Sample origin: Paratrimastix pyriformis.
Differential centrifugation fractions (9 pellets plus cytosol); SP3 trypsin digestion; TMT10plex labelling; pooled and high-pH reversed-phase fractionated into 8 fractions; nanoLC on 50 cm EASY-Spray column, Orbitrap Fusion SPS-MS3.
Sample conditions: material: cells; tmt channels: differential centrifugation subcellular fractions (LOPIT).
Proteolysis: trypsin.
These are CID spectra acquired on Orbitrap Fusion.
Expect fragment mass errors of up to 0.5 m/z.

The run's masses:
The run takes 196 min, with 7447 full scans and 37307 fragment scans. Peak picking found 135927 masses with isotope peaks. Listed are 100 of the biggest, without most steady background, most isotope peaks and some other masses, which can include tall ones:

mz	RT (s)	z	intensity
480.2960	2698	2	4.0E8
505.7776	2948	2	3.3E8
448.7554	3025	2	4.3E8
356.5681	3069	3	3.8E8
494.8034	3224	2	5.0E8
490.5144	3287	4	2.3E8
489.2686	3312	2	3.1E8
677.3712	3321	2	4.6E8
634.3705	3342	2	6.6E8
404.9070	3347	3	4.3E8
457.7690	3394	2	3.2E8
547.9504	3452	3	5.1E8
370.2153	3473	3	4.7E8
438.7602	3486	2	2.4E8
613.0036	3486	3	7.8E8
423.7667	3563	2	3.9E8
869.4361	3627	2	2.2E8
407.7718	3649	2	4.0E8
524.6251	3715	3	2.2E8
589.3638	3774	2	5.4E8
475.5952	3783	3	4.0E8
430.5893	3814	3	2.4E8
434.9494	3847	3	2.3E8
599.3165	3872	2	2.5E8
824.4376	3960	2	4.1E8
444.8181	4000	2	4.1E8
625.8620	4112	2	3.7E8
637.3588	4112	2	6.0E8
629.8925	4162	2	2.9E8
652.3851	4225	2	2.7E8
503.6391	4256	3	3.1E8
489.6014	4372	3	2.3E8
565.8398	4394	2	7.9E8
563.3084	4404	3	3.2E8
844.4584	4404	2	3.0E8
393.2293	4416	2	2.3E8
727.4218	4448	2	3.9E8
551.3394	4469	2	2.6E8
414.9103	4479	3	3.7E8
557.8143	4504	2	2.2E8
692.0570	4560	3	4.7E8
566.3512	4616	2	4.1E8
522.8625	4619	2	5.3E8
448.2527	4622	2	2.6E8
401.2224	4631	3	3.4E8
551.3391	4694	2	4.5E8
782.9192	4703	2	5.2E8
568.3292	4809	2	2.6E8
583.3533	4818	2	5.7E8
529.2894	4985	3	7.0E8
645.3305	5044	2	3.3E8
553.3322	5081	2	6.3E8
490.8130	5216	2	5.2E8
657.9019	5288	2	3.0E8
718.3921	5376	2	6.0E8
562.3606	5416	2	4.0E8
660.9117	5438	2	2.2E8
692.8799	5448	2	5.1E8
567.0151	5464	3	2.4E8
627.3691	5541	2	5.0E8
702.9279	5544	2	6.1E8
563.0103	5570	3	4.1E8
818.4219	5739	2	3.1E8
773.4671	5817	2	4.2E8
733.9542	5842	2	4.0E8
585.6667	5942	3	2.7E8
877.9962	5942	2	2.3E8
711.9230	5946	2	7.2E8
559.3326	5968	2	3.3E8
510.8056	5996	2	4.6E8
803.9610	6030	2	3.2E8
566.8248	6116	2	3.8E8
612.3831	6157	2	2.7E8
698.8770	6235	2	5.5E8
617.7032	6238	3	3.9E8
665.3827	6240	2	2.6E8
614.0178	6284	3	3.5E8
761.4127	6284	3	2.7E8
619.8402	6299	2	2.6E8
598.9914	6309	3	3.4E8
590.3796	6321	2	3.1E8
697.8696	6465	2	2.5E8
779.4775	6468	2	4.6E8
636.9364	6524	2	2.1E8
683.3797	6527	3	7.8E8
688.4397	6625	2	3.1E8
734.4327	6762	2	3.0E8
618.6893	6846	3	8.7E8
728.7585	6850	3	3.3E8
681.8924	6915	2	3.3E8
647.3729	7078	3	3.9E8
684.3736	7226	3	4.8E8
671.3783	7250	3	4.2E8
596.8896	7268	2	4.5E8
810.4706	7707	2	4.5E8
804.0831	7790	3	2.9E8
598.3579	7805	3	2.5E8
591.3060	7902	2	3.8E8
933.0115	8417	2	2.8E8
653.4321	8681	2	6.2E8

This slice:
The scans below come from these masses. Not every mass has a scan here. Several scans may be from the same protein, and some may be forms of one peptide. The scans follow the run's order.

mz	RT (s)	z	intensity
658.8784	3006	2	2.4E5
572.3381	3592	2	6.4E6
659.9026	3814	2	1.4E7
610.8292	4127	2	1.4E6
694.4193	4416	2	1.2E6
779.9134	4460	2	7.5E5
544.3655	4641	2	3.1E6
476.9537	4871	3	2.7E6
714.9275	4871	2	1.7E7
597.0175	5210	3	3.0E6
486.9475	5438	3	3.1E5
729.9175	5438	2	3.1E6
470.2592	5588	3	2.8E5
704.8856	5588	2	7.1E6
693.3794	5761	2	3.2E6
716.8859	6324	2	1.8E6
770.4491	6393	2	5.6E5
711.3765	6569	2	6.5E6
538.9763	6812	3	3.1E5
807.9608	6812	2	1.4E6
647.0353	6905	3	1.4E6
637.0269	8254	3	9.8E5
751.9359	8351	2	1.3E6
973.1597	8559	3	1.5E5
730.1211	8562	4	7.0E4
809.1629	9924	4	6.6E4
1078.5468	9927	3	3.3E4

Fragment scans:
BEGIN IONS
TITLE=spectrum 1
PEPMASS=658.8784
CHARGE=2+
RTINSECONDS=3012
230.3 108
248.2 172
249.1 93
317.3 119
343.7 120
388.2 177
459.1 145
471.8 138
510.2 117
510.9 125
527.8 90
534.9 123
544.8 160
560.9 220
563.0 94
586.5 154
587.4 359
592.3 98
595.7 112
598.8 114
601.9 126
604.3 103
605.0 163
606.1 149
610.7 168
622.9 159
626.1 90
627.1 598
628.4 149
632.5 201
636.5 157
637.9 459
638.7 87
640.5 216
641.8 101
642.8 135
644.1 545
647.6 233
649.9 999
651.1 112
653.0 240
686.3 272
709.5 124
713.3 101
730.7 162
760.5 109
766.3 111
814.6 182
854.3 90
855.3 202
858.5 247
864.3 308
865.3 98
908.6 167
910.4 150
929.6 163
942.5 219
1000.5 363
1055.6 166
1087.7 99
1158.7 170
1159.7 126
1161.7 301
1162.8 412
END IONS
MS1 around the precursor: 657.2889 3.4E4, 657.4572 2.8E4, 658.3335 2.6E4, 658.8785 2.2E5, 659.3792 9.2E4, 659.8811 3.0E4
Peak annotations: 649.9 parent-H2O++, 1000.5 y9, 587.4 b4, 858.5 y7, 942.5 b7, 388.2 b2, 1055.6 b8, 929.6 y8, 459.1 b3, 317.3 b1
Top hit: [+229.1629]-SAAQVQQISR
P(correct): 99%

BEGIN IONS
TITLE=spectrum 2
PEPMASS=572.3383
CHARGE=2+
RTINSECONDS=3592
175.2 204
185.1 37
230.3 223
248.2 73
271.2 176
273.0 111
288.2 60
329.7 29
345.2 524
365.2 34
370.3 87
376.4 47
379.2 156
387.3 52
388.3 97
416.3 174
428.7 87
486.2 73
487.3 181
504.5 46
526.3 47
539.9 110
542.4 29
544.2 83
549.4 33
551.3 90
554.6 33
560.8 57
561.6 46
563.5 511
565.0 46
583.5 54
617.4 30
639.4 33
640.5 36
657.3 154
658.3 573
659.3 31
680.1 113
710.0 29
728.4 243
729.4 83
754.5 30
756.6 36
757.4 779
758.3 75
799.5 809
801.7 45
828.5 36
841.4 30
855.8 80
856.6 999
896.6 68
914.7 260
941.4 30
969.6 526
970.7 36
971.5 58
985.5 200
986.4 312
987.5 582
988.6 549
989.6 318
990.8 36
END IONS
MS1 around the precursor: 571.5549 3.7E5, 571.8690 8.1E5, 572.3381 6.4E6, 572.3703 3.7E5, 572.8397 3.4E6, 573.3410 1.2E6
Peak annotations: 856.6 b7, 799.5 y8, 757.4 b6, 658.3 b5, 969.6 b8, 345.2 b1, 563.5 parent-H2O++, 728.4 y7, 175.2 y1, 487.3 b3, 271.2 y2-NH3, 416.3 b2, 657.3 y6, 388.3 a2, 370.3 y3-NH3, 544.2 b4, 729.4 y7 M+1, 758.3 b6 M+1, 288.2 y2, 583.5 y5-NH3, 387.3 y3, 526.3 b4-H2O, 970.7 b8 M+1, 828.5 a7, 639.4 y6-H2O, 659.3 b5 M+1
Top hit: [+229.1629]-DAAGNVVIR
P(correct): 99%

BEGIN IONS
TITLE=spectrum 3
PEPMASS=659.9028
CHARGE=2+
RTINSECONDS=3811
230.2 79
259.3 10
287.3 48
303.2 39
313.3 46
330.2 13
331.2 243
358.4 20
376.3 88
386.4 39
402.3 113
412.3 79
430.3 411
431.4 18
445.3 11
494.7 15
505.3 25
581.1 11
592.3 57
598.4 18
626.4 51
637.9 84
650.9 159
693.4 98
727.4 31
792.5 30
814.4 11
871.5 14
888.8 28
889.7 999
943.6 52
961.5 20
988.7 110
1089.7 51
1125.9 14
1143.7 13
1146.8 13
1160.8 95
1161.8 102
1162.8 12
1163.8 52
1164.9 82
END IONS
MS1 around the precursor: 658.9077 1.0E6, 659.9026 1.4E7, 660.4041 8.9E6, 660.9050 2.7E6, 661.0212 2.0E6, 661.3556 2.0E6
Peak annotations: 889.7 y6, 430.3 b2, 331.2 b1, 650.9 parent-H2O++, 402.3 a2, 988.7 y7, 693.4 y4, 376.3 y1, 412.3 b2-H2O, 592.3 y3, 943.6 b7, 626.4 b4, 303.2 a1, 727.4 b5, 792.5 y5, 505.3 y2, 431.4 b2 M+1, 871.5 y6-H2O
Top hit: [+229.1629]-TVPVTSEK[+229.1629]
P(correct): 99%

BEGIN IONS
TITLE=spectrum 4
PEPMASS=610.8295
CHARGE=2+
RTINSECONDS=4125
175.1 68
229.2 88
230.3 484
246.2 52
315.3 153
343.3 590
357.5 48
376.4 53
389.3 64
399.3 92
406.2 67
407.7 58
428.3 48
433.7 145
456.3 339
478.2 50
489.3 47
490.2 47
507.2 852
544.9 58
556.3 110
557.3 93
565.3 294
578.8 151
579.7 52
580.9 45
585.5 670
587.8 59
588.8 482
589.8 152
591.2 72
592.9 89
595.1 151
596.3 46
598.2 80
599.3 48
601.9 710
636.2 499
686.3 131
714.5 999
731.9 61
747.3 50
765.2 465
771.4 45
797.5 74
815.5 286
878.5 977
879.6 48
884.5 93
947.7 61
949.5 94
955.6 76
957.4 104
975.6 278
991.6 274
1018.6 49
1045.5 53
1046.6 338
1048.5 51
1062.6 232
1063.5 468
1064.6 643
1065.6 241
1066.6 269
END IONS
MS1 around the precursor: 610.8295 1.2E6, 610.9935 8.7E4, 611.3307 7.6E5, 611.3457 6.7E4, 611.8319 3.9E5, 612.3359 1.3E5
Peak annotations: 714.5 b4, 878.5 y7, 507.2 y4, 601.9 parent-H2O++, 585.5 b3, 343.3 b1, 636.2 y5, 765.2 y6, 456.3 b2, 1046.6 b7, 815.5 b5, 975.6 b6, 315.3 a1, 957.4 b6-H2O, 229.2 y2-NH3, 797.5 b5-H2O, 175.1 y1, 406.2 y3, 389.3 y3-NH3, 246.2 y2, 747.3 y6-H2O, 1018.6 a7, 428.3 a2, 879.6 y7 M+1, 489.3 y4-H2O
Top hit: [+229.1629]-LLEETC[+57.0215]AR
P(correct): 99%

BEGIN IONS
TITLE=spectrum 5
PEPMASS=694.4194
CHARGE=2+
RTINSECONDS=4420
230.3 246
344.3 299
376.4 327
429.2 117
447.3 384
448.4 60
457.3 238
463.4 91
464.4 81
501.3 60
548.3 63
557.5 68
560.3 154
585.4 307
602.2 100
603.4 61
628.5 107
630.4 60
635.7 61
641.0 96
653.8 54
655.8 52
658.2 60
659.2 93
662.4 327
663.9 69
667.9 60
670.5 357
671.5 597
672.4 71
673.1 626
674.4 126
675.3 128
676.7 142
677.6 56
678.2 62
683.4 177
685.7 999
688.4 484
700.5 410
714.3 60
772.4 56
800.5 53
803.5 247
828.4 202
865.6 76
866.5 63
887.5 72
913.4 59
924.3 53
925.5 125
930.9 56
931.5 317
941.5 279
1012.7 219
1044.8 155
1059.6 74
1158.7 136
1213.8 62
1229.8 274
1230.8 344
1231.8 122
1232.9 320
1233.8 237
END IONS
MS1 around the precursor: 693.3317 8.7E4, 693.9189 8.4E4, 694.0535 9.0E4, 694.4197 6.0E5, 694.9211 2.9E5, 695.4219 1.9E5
Peak annotations: 685.7 parent-H2O++, 671.5 y4-NH3, 688.4 y4, 700.5 b4, 447.3 y2, 376.4 y1, 931.5 y6, 585.4 b3, 344.3 b1, 941.5 b6, 803.5 y5, 457.3 b2, 1012.7 b7, 828.4 b5, 683.4 b4-NH3, 1044.8 y7, 560.3 y3, 429.2 a2 or y2-H2O, 448.4 y2 M+1, 800.5 a5
Top hit: [+229.1629]-NLQDQIAK[+229.1629]
P(correct): 99%

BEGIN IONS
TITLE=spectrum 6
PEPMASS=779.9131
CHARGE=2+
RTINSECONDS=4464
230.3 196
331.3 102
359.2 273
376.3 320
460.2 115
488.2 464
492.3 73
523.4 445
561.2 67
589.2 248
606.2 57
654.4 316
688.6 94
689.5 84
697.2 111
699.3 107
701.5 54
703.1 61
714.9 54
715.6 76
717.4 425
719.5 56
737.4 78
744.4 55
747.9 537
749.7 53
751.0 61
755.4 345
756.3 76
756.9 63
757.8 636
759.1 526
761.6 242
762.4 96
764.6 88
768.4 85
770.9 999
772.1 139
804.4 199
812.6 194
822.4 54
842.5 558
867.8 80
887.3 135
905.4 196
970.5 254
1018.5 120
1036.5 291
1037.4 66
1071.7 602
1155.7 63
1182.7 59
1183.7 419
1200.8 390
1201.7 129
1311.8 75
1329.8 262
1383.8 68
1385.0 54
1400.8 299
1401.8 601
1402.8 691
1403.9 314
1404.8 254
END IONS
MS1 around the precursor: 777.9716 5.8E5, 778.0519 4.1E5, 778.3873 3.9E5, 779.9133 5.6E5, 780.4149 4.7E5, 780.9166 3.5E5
Peak annotations: 770.9 parent-H2O++, 1071.7 y7, 842.5 y5, 488.2 b2, 523.4 y2, 717.4 b4, 1200.8 y8, 755.4 y4, 376.3 y1, 654.4 y3, 1036.5 b7, 359.2 b1, 970.5 y6, 589.2 b3, 804.4 b5, 905.4 b6, 1201.7 y8 M+1, 1018.5 b7-H2O, 460.2 a2, 331.3 a1, 737.4 y4-H2O, 756.3 y4 M+1, 561.2 a3, 1037.4 b7 M+1, 1182.7 y8-H2O
Top hit: [+229.1629]-EETQSTMFK[+229.1629]
P(correct): 99%

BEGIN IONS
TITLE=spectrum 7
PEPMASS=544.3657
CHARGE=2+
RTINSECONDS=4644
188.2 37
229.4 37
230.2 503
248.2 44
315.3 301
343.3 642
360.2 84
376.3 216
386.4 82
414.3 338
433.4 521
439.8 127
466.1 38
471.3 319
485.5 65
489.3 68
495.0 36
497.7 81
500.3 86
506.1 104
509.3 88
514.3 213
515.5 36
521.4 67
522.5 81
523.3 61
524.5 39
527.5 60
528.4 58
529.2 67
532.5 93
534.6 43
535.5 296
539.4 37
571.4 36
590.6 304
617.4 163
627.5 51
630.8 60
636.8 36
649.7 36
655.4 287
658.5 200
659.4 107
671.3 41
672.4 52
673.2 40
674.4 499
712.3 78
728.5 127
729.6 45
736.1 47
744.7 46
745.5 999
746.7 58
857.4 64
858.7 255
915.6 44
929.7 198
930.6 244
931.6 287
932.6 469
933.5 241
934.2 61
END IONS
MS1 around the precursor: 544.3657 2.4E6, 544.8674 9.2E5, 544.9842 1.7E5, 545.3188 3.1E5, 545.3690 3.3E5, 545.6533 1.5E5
Peak annotations: 745.5 y6, 343.3 b1, 433.4 y2, 674.4 y5, 414.3 b2, 471.3 b3, 315.3 a1, 535.5 parent-H2O++, 655.4 b5, 376.3 y1, 617.4 y4, 728.5 y6-NH3, 386.4 a2, 746.7 y6 M+1, 627.5 a5, 729.6 y6-NH3 M+1
Top hit: [+229.1629]-IAGAIGK[+229.1629]
P(correct): 95%

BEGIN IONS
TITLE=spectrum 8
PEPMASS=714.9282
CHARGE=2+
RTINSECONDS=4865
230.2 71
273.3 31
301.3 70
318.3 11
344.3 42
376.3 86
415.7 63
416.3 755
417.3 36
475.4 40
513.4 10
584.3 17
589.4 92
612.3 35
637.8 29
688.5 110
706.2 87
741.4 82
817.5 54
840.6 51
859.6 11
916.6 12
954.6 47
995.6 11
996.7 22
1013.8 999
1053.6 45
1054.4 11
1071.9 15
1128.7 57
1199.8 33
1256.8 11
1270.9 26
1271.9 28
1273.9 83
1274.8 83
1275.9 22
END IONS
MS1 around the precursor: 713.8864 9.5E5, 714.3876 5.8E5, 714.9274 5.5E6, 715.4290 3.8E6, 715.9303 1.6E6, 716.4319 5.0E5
Peak annotations: 1013.8 y7, 416.3 b2, 688.5 y4, 589.4 y3, 706.2 parent-H2O++, 376.3 y1, 741.4 b5, 301.3 b1, 1128.7 y8, 817.5 y5, 840.6 b6, 954.6 b7, 1053.6 b8, 475.4 y2, 417.3 b2 M+1, 612.3 b4, 273.3 a1, 996.7 y7-NH3, 916.6 y6, 513.4 b3
Top hit: [+229.1629]-ADPVEVNVK[+229.1629]
P(correct): 99%

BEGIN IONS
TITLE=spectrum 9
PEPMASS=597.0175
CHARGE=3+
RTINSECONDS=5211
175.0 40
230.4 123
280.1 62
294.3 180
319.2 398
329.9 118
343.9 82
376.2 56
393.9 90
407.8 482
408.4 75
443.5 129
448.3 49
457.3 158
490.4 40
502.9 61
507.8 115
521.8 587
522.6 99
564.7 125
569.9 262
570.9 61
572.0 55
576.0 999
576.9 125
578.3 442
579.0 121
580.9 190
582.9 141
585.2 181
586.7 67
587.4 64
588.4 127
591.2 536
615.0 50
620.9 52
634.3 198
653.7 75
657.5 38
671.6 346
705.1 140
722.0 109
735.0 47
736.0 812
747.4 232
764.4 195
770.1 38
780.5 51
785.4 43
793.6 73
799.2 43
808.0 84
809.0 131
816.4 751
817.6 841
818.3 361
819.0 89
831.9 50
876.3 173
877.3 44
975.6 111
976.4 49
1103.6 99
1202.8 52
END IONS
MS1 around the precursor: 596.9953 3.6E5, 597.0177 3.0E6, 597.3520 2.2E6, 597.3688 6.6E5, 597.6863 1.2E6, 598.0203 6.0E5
Peak annotations: 736.0 b8++, 521.8 b5++, 591.2 parent-H2O+++, 407.8 b3++, 578.3 b6++, 319.2 y3, 671.6 b7++, 747.4 y6, 634.3 y5, 764.4 b9++, 294.3 b1++, 876.3 y7, 457.3 b4++, 975.6 y8, 1103.6 y9, 808.0 b10++, 343.9 b2++, 587.4 b1, 1202.8 y10, 448.3 y4, 976.4 y8 M+1, 877.3 y7 M+1, 799.2 b10-H2O++, 175.0 y1
Top hit: [+229.1629]-K[+229.1629]VQVELWEGSR
P(correct): 99%

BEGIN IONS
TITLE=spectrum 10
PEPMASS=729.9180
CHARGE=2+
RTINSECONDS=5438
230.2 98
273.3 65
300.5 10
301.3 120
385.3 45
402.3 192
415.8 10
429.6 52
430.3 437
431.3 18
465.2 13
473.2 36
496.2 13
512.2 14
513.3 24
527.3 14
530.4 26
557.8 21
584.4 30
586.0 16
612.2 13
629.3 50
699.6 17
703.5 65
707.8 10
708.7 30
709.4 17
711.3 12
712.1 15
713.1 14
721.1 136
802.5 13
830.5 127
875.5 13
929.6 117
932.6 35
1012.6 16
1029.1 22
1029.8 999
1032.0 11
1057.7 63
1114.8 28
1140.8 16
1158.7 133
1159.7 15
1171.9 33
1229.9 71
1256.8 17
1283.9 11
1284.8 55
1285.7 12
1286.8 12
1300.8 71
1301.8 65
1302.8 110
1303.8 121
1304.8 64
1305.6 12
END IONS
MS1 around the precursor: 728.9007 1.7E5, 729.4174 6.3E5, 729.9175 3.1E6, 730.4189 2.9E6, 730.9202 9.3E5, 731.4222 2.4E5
Peak annotations: 1029.8 y10, 430.3 b2, 402.3 y4 or a2, 721.1 parent-H2O++, 1158.7 y11, 830.5 b6, 301.3 b1, 929.6 b7, 273.3 a1, 703.5 a5, 1057.7 b8, 1284.8 b11, 385.3 y4-NH3, 932.6 y9, 1171.9 b10, 584.4 b4, 1114.8 b9, 530.4 y5, 513.3 y5-NH3, 431.3 b2 M+1, 1159.7 y11 M+1, 1285.7 b11 M+1
Top hit: [+229.1629]-AEPGFVVQGGLR
P(correct): 99%

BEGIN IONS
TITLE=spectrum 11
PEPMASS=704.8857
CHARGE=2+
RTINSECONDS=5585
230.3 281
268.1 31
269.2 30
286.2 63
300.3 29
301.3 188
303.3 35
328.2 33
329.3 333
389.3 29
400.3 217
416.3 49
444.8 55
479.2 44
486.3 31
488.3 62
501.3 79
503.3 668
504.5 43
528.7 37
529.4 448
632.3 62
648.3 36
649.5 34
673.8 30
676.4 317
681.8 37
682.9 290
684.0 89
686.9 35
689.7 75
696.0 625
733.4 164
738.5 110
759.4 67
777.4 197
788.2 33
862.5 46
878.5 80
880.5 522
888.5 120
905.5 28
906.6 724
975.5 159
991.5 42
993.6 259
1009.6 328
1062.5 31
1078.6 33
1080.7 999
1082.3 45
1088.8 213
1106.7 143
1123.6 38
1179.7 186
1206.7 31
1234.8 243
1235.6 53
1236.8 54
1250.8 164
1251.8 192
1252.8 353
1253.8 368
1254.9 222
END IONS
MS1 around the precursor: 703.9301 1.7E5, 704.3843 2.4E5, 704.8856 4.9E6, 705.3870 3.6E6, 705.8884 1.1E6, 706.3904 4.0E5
Peak annotations: 1080.7 y9, 906.6 b6, 503.3 y4, 696.0 parent-H2O++, 880.5 y7, 529.4 b3, 329.3 b1, 1009.6 y8, 676.4 b4, 993.6 b7, 1234.8 b9, 400.3 b2, 1088.8 b8-H2O, 777.4 b5, 301.3 a1, 733.4 y6, 975.5 b7-H2O, 1106.7 b8, 888.5 b6-H2O, 286.2 y2-NH3, 632.3 y5, 1235.6 b9 M+1, 416.3 y3, 862.5 y7-H2O, 991.5 y8-H2O, 303.3 y2, 1078.6 a8, 1062.5 y9-H2O, 1206.7 a9, 486.3 y4-NH3
Top hit: [+229.1629]-VAEFTESLQR
P(correct): 99%

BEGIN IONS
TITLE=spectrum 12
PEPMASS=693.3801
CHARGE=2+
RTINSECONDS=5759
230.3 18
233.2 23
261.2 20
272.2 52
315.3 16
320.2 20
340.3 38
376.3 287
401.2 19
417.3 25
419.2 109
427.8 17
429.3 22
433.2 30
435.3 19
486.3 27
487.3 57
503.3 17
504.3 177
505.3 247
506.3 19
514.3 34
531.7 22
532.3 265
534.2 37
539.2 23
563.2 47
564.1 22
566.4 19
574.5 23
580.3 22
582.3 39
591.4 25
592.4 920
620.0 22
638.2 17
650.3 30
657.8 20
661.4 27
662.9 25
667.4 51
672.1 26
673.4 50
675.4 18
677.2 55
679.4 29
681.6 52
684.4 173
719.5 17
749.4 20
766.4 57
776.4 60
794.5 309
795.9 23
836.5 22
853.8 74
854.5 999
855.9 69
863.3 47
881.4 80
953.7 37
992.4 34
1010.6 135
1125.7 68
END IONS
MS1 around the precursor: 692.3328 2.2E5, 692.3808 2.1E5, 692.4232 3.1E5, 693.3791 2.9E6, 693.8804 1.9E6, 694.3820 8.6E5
Peak annotations: 854.5 y5, 592.4 y3, 794.5 b7, 376.3 y1 or b3, 532.3 b5, 505.3 y2, 504.3 a5, 684.4 parent-H2O++, 1010.6 y7, 419.2 y5-H2O++ or y5-NH3++, 881.4 b8, 1125.7 y8, 776.4 b7-H2O, 487.3 y2-H2O, 667.4 a6, 673.4 y4-H2O, 953.7 y6, 514.3 b5-H2O, 433.2 b4, 574.5 y3-H2O, 233.2 a2, 620.0 y9++, 836.5 y5-H2O, 261.2 b2, 506.3 y2 M+1
Top hit: FLDGVYVSEK[+229.1629]
P(correct): 99%

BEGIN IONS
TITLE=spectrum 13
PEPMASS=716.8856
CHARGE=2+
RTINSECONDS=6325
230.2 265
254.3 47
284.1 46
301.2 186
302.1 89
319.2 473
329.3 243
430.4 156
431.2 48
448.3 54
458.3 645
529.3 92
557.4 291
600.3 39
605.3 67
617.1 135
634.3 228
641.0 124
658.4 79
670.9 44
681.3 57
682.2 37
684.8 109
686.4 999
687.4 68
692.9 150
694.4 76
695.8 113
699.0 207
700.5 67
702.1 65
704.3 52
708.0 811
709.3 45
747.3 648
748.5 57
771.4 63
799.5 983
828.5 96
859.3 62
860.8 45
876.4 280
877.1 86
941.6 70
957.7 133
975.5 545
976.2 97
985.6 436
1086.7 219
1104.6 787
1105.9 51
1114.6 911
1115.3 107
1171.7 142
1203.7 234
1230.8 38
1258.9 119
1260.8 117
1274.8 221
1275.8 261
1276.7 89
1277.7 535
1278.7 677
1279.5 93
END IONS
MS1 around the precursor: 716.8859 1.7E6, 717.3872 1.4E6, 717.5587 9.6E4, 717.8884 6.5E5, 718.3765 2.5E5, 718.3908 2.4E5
Against scan 9, the neutral mass is about 356.27 Da lighter. The peaks in common include scan 9's y3, y4, y5, y6, y7 and y8.
Peak annotations: 686.4 b4, 799.5 b5, 1114.6 b7, 708.0 parent-H2O++, 1104.6 y9, 747.3 y6, 458.3 b2, 975.5 y8, 319.2 y3, 985.6 b6, 557.4 b3, 876.4 y7, 329.3 b1, 634.3 y5, 301.2 a1, 430.4 a2, 1171.7 b8, 529.3 a3, 658.4 a4, 687.4 b4 M+1, 859.3 y7-NH3, 748.5 y6 M+1, 448.3 y4
Top hit: [+229.1629]-VQ[+0.9840]VELWEGSR
P(correct): 99%

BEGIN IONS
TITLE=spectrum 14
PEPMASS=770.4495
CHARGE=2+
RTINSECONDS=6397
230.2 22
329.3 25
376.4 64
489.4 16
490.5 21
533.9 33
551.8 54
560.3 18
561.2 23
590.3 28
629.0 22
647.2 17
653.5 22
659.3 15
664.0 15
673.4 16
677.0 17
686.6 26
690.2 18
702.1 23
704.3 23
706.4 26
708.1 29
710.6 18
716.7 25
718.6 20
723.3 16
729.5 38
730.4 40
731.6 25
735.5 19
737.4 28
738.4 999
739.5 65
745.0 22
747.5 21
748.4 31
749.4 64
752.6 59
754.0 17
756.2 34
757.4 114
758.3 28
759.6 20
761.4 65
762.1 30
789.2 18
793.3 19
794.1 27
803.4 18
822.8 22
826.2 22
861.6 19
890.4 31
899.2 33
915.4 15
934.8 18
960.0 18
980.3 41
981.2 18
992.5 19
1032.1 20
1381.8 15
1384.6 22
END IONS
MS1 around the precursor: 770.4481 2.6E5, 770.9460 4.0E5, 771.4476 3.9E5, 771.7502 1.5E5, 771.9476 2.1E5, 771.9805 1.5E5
Peak annotations: 761.4 parent-H2O++, 376.4 y1, 590.3 y3, 737.4 y4, 329.3 b1, 561.2 b3, 490.5 y6++, 803.4 b5, 489.4 y2
Top hit: [+229.1629]-VMTELM[+15.9949]TIK[+229.1629]
P(correct): 90%

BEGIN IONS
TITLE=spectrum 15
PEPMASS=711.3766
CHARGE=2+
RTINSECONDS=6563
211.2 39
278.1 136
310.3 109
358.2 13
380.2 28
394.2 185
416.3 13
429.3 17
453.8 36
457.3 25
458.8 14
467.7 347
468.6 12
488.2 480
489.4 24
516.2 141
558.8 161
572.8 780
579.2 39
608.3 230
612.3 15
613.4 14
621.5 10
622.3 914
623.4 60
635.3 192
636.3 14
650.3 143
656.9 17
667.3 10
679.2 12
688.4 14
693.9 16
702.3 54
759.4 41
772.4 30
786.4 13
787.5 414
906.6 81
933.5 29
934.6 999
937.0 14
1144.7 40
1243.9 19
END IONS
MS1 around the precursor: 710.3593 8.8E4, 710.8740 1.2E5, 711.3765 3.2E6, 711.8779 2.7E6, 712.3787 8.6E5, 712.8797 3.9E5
Peak annotations: 934.6 b6, 622.3 a4 or b9++, 572.8 b8++, 488.2 y4, 787.5 b5, 467.7 b6++, 635.3 y5, 394.2 b5++, 650.3 b4, 516.2 b7++, 278.1 y2, 702.3 parent-H2O++, 759.4 a5, 1144.7 b8, 579.2 b3, 772.4 y6, 489.4 y4 M+1, 636.3 y5 M+1, 416.3 b2
Top hit: [+229.1629]-SVYAHFPIVC[+57.0215]
P(correct): 99%

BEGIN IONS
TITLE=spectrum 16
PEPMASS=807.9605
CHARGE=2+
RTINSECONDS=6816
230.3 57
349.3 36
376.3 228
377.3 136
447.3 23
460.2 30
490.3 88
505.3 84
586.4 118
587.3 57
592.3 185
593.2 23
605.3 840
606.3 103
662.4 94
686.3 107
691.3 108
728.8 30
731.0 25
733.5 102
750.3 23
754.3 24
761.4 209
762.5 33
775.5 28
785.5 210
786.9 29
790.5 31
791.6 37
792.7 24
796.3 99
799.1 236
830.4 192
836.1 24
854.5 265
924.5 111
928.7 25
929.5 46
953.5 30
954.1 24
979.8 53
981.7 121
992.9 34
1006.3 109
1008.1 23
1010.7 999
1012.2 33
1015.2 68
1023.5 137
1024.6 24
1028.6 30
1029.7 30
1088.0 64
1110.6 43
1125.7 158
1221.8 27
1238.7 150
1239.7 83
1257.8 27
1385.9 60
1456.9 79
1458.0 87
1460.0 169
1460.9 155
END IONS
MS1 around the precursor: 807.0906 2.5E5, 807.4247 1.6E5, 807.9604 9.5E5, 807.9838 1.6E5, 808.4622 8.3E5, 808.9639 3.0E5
Compared with scan 12, this peptide measures about 229.16 Da heavier. Shared peaks include scan 12's y2, y3, y5, y6, y7 and y8. Moved by the same mass: scan 12's b2 to 490.3, b4 to 662.4, b5 to 761.4, b7 to 1023.5, b8 to 1110.6.
Peak annotations: 1010.7 y7, 605.3 b3, 854.5 y5, 799.1 parent-H2O++, 376.3 y1, 761.4 b5, 592.3 y3, 1125.7 y8, 1238.7 y9, 1023.5 b7, 924.5 b6, 691.3 y4, 606.3 b3 M+1, 733.5 a5, 662.4 b4, 490.3 b2, 505.3 y2, 1110.6 b8, 349.3 a1, 762.5 b5 M+1, 953.5 y6, 1024.6 b7 M+1, 593.2 y3 M+1
Top hit: [+229.1629]-FLDGVYVSEK[+229.1629]
P(correct): 99%

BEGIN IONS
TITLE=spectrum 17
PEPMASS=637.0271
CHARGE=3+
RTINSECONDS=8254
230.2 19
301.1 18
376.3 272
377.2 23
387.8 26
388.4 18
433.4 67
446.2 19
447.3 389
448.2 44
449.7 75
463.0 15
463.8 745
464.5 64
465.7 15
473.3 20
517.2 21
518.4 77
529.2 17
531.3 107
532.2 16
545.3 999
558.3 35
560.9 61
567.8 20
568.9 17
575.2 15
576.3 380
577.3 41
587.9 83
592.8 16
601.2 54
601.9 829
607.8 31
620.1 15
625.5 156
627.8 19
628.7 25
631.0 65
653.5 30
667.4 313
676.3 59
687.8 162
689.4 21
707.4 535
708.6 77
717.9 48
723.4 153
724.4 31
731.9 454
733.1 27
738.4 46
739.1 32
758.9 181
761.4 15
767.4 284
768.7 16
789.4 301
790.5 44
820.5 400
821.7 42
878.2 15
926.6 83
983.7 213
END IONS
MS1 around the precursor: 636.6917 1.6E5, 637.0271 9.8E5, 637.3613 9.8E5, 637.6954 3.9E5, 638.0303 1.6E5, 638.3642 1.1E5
Peak annotations: 545.3 b7++, 601.9 b8++, 463.8 b6++, 707.4 y4, 731.9 b10++, 820.5 y5, 447.3 y2, 576.3 y3, 667.4 b9++, 789.4 b5, 376.3 y1, 723.4 b10-H2O++ or b10-NH3++, 926.6 b6, 708.6 y4 M+1, 560.9 y7++, 676.3 b4, 790.5 b5 M+1, 448.2 y2 M+1, 577.3 y3 M+1, 558.3 y3-H2O, 377.2 y1 M+1, 689.4 y4-H2O
Top hit: [+229.1629]-ELGFLHYLMEAK[+229.1629]
P(correct): 99%

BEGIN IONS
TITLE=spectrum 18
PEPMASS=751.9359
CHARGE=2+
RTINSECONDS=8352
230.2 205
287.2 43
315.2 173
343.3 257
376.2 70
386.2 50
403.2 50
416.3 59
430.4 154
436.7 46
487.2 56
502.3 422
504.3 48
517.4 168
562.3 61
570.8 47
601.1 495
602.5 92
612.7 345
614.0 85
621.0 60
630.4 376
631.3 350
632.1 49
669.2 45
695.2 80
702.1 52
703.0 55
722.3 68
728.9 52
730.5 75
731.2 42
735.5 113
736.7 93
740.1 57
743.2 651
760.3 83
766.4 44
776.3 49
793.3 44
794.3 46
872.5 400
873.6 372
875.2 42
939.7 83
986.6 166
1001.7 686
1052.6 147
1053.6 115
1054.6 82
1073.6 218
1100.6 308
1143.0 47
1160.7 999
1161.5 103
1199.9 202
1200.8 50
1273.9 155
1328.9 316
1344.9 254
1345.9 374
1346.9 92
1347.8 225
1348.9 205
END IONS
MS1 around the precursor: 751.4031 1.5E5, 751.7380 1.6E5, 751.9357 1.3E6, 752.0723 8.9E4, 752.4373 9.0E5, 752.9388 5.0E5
Peak annotations: 1160.7 y10, 1001.7 b7, 743.2 parent-H2O++, 502.3 y4, 872.5 b6, 630.4 b4, 1328.9 b10, 1100.6 b8, 343.3 b1, 1073.6 y9, 1199.9 b9, 315.2 a1, 517.4 b3, 986.6 y8, 430.4 b2, 602.5 a4, 760.3 y6, 386.2 y3-NH3, 403.2 y3, 1200.8 b9 M+1, 287.2 y2-NH3
Top hit: [+229.1629]-ISSIIEEVVER
P(correct): 99%

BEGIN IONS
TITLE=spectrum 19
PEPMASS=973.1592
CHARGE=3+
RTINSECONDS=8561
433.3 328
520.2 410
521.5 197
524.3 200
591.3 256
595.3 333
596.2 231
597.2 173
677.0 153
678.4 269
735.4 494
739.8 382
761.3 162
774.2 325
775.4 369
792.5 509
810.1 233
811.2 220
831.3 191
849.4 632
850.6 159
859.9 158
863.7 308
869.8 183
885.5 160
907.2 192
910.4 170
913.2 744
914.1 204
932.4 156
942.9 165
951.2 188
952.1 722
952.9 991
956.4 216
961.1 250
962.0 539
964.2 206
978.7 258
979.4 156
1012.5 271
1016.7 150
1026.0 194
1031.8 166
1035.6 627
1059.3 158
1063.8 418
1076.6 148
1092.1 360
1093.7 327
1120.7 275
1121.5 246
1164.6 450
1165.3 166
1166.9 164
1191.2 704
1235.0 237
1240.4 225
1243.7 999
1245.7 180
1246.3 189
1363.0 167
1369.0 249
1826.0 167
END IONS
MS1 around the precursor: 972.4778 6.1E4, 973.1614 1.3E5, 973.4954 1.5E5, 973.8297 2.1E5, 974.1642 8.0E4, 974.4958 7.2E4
Peak annotations: 913.2 b14++, 849.4 y8, 792.5 y7, 735.4 y6, 1063.8 b17++, 520.2 y3, 775.4 y14++, 1092.1 b18++, 595.3 b3, 433.3 y2, 1093.7 y10, 863.7 b13++, 1120.7 b19++, 678.4 y5, 978.7 b15++, 591.3 y4, 810.1 y15-H2O++, 524.3 b2, 1026.0 b16-H2O++, 831.3 y8-H2O, 850.6 y8 M+1, 1076.6 y10-NH3
Top hit: [+229.1629]-FFAPC[+57.0215]VSQDSPM[+15.9949]LVMLGGGSASGK[+229.1629]
P(correct): 98%

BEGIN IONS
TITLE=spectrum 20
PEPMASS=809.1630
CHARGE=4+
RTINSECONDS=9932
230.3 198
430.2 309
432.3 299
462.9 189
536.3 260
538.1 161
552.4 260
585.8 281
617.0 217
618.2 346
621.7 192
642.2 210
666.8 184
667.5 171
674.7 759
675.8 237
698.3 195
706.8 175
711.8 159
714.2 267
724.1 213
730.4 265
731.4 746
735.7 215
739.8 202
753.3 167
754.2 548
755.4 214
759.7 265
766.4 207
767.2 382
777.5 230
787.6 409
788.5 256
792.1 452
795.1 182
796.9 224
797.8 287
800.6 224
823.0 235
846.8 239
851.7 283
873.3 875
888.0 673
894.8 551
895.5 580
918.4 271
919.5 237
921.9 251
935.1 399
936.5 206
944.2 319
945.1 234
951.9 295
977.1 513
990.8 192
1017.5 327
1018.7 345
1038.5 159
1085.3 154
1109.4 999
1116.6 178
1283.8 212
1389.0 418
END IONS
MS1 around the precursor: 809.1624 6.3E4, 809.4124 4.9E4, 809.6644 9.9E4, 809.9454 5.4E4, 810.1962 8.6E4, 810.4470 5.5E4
Peak annotations: 1109.4 y17++, 731.4 y10++, 894.8 y13++, 787.6 b5 or y11++, 935.1 b15-H2O++, 767.2 b12++, 618.2 y5, 1017.5 b7, 944.2 b15++, 432.3 y3, 951.9 y14++, 851.7 y12++, 918.4 b6, 552.4 y7++, 617.0 y8++, 739.8 y17+++
Top hit: [+229.1629]-EELADMVGEEISQLIDEQK[+229.1629]GEEQR
P(correct): 99%

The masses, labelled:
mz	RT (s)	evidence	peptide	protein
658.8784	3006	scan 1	[+229.1629]-SAAQVQQISR	60S ribosomal protein L9 (A0ABQ8UD58)
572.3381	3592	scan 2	[+229.1629]-DAAGNVVIR	Aminoacyl-histidine dipeptidase (A0ABQ8UAY5)
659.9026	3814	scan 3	[+229.1629]-TVPVTSEK[+229.1629]	Neurofilament triplet l (A0ABQ8UR48)
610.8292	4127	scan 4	[+229.1629]-LLEETC[+57.0215]AR	IQ calmodulin-binding motif protein (A0ABQ8U7X8)
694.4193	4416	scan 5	[+229.1629]-NLQDQIAK[+229.1629]	IQ motif (A0ABQ8UNM7)
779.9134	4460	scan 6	[+229.1629]-EETQSTMFK[+229.1629]	IQ calmodulin-binding motif protein (A0ABQ8U7X8)
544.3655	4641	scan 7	[+229.1629]-IAGAIGK[+229.1629]	Aminoacyl-histidine dipeptidase (A0ABQ8UAY5)
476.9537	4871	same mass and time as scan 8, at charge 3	[+229.1629]-ADPVEVNVK[+229.1629]	ATP-dependent RNA helicase (A0ABQ8U2U5)
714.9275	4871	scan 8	[+229.1629]-ADPVEVNVK[+229.1629]	ATP-dependent RNA helicase (A0ABQ8U2U5)
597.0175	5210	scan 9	[+229.1629]-K[+229.1629]VQVELWEGSR	60S ribosomal protein L9 (A0ABQ8UD58)
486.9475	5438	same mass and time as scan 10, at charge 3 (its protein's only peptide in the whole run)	[+229.1629]-AEPGFVVQGGLR	Peptidyl-prolyl cis-trans isomerase (A0ABQ8UTS2) (rests on one peptide)
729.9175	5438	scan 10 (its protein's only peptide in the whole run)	[+229.1629]-AEPGFVVQGGLR	Peptidyl-prolyl cis-trans isomerase (A0ABQ8UTS2) (rests on one peptide)
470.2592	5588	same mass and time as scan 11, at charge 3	[+229.1629]-VAEFTESLQR	Aminoacyl-histidine dipeptidase (A0ABQ8UAY5)
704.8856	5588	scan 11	[+229.1629]-VAEFTESLQR	Aminoacyl-histidine dipeptidase (A0ABQ8UAY5)
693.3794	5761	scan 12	FLDGVYVSEK[+229.1629]	60S ribosomal protein L9 (A0ABQ8UD58)
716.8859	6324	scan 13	[+229.1629]-VQ[+0.9840]VELWEGSR	60S ribosomal protein L9 (A0ABQ8UD58)
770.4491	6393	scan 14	[+229.1629]-VMTELM[+15.9949]TIK[+229.1629]	Neurofilament triplet l (A0ABQ8UR48)
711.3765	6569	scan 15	[+229.1629]-SVYAHFPIVC[+57.0215]	60S ribosomal protein L9 (A0ABQ8UD58)
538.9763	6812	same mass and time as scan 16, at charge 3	[+229.1629]-FLDGVYVSEK[+229.1629]	60S ribosomal protein L9 (A0ABQ8UD58)
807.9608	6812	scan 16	[+229.1629]-FLDGVYVSEK[+229.1629]	60S ribosomal protein L9 (A0ABQ8UD58)
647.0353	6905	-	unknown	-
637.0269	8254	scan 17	[+229.1629]-ELGFLHYLMEAK[+229.1629]	ATP-dependent RNA helicase (A0ABQ8U2U5)
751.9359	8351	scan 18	[+229.1629]-ISSIIEEVVER	IQ motif (A0ABQ8UNM7)
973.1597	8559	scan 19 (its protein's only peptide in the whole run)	[+229.1629]-FFAPC[+57.0215]VSQDSPM[+15.9949]LVMLGGGSASGK[+229.1629]	Zeta toxin (A0ABQ8U7K6) (rests on one peptide)
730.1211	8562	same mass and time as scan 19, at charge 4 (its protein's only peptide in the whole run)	[+229.1629]-FFAPC[+57.0215]VSQDSPM[+15.9949]LVMLGGGSASGK[+229.1629]	Zeta toxin (A0ABQ8U7K6) (rests on one peptide)
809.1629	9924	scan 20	[+229.1629]-EELADMVGEEISQLIDEQK[+229.1629]GEEQR	IQ motif (A0ABQ8UNM7)
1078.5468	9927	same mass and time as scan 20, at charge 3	[+229.1629]-EELADMVGEEISQLIDEQK[+229.1629]GEEQR	IQ motif (A0ABQ8UNM7)

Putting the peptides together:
- Scans 1, 9, 12, 13, 15 and 16: 5 peptides of 60S ribosomal protein L9 (PAPYR_7380, A0ABQ8UD58). These scans cover residues 51-61, 91-100, 154-163 and 172-181 of its 187 residues.
- Scans 2, 7 and 11: 3 peptides of Aminoacyl-histidine dipeptidase (PAPYR_8280, A0ABQ8UAY5). These scans cover residues 52-60 and 275-291 of its 408 residues.
- Scans 3 and 14: 2 peptides of Neurofilament triplet l (PAPYR_1711, A0ABQ8UR48). These scans cover residues 1547-1554 and 1610-1618 of its 1619 residues.
- Scans 4 and 6: 2 peptides of IQ calmodulin-binding motif protein (PAPYR_9653, A0ABQ8U7X8). These scans cover residues 205-213 and 243-250 of its 258 residues.
- Scans 5, 18 and 20: 3 peptides of IQ motif (PAPYR_3025, A0ABQ8UNM7). These scans cover residues 17-27, 43-66 and 88-95 of its 401 residues.
- Scans 8 and 17: 2 peptides of ATP-dependent RNA helicase (PAPYR_11923, A0ABQ8U2U5). These scans cover residues 33-41 and 186-197 of its 352 residues.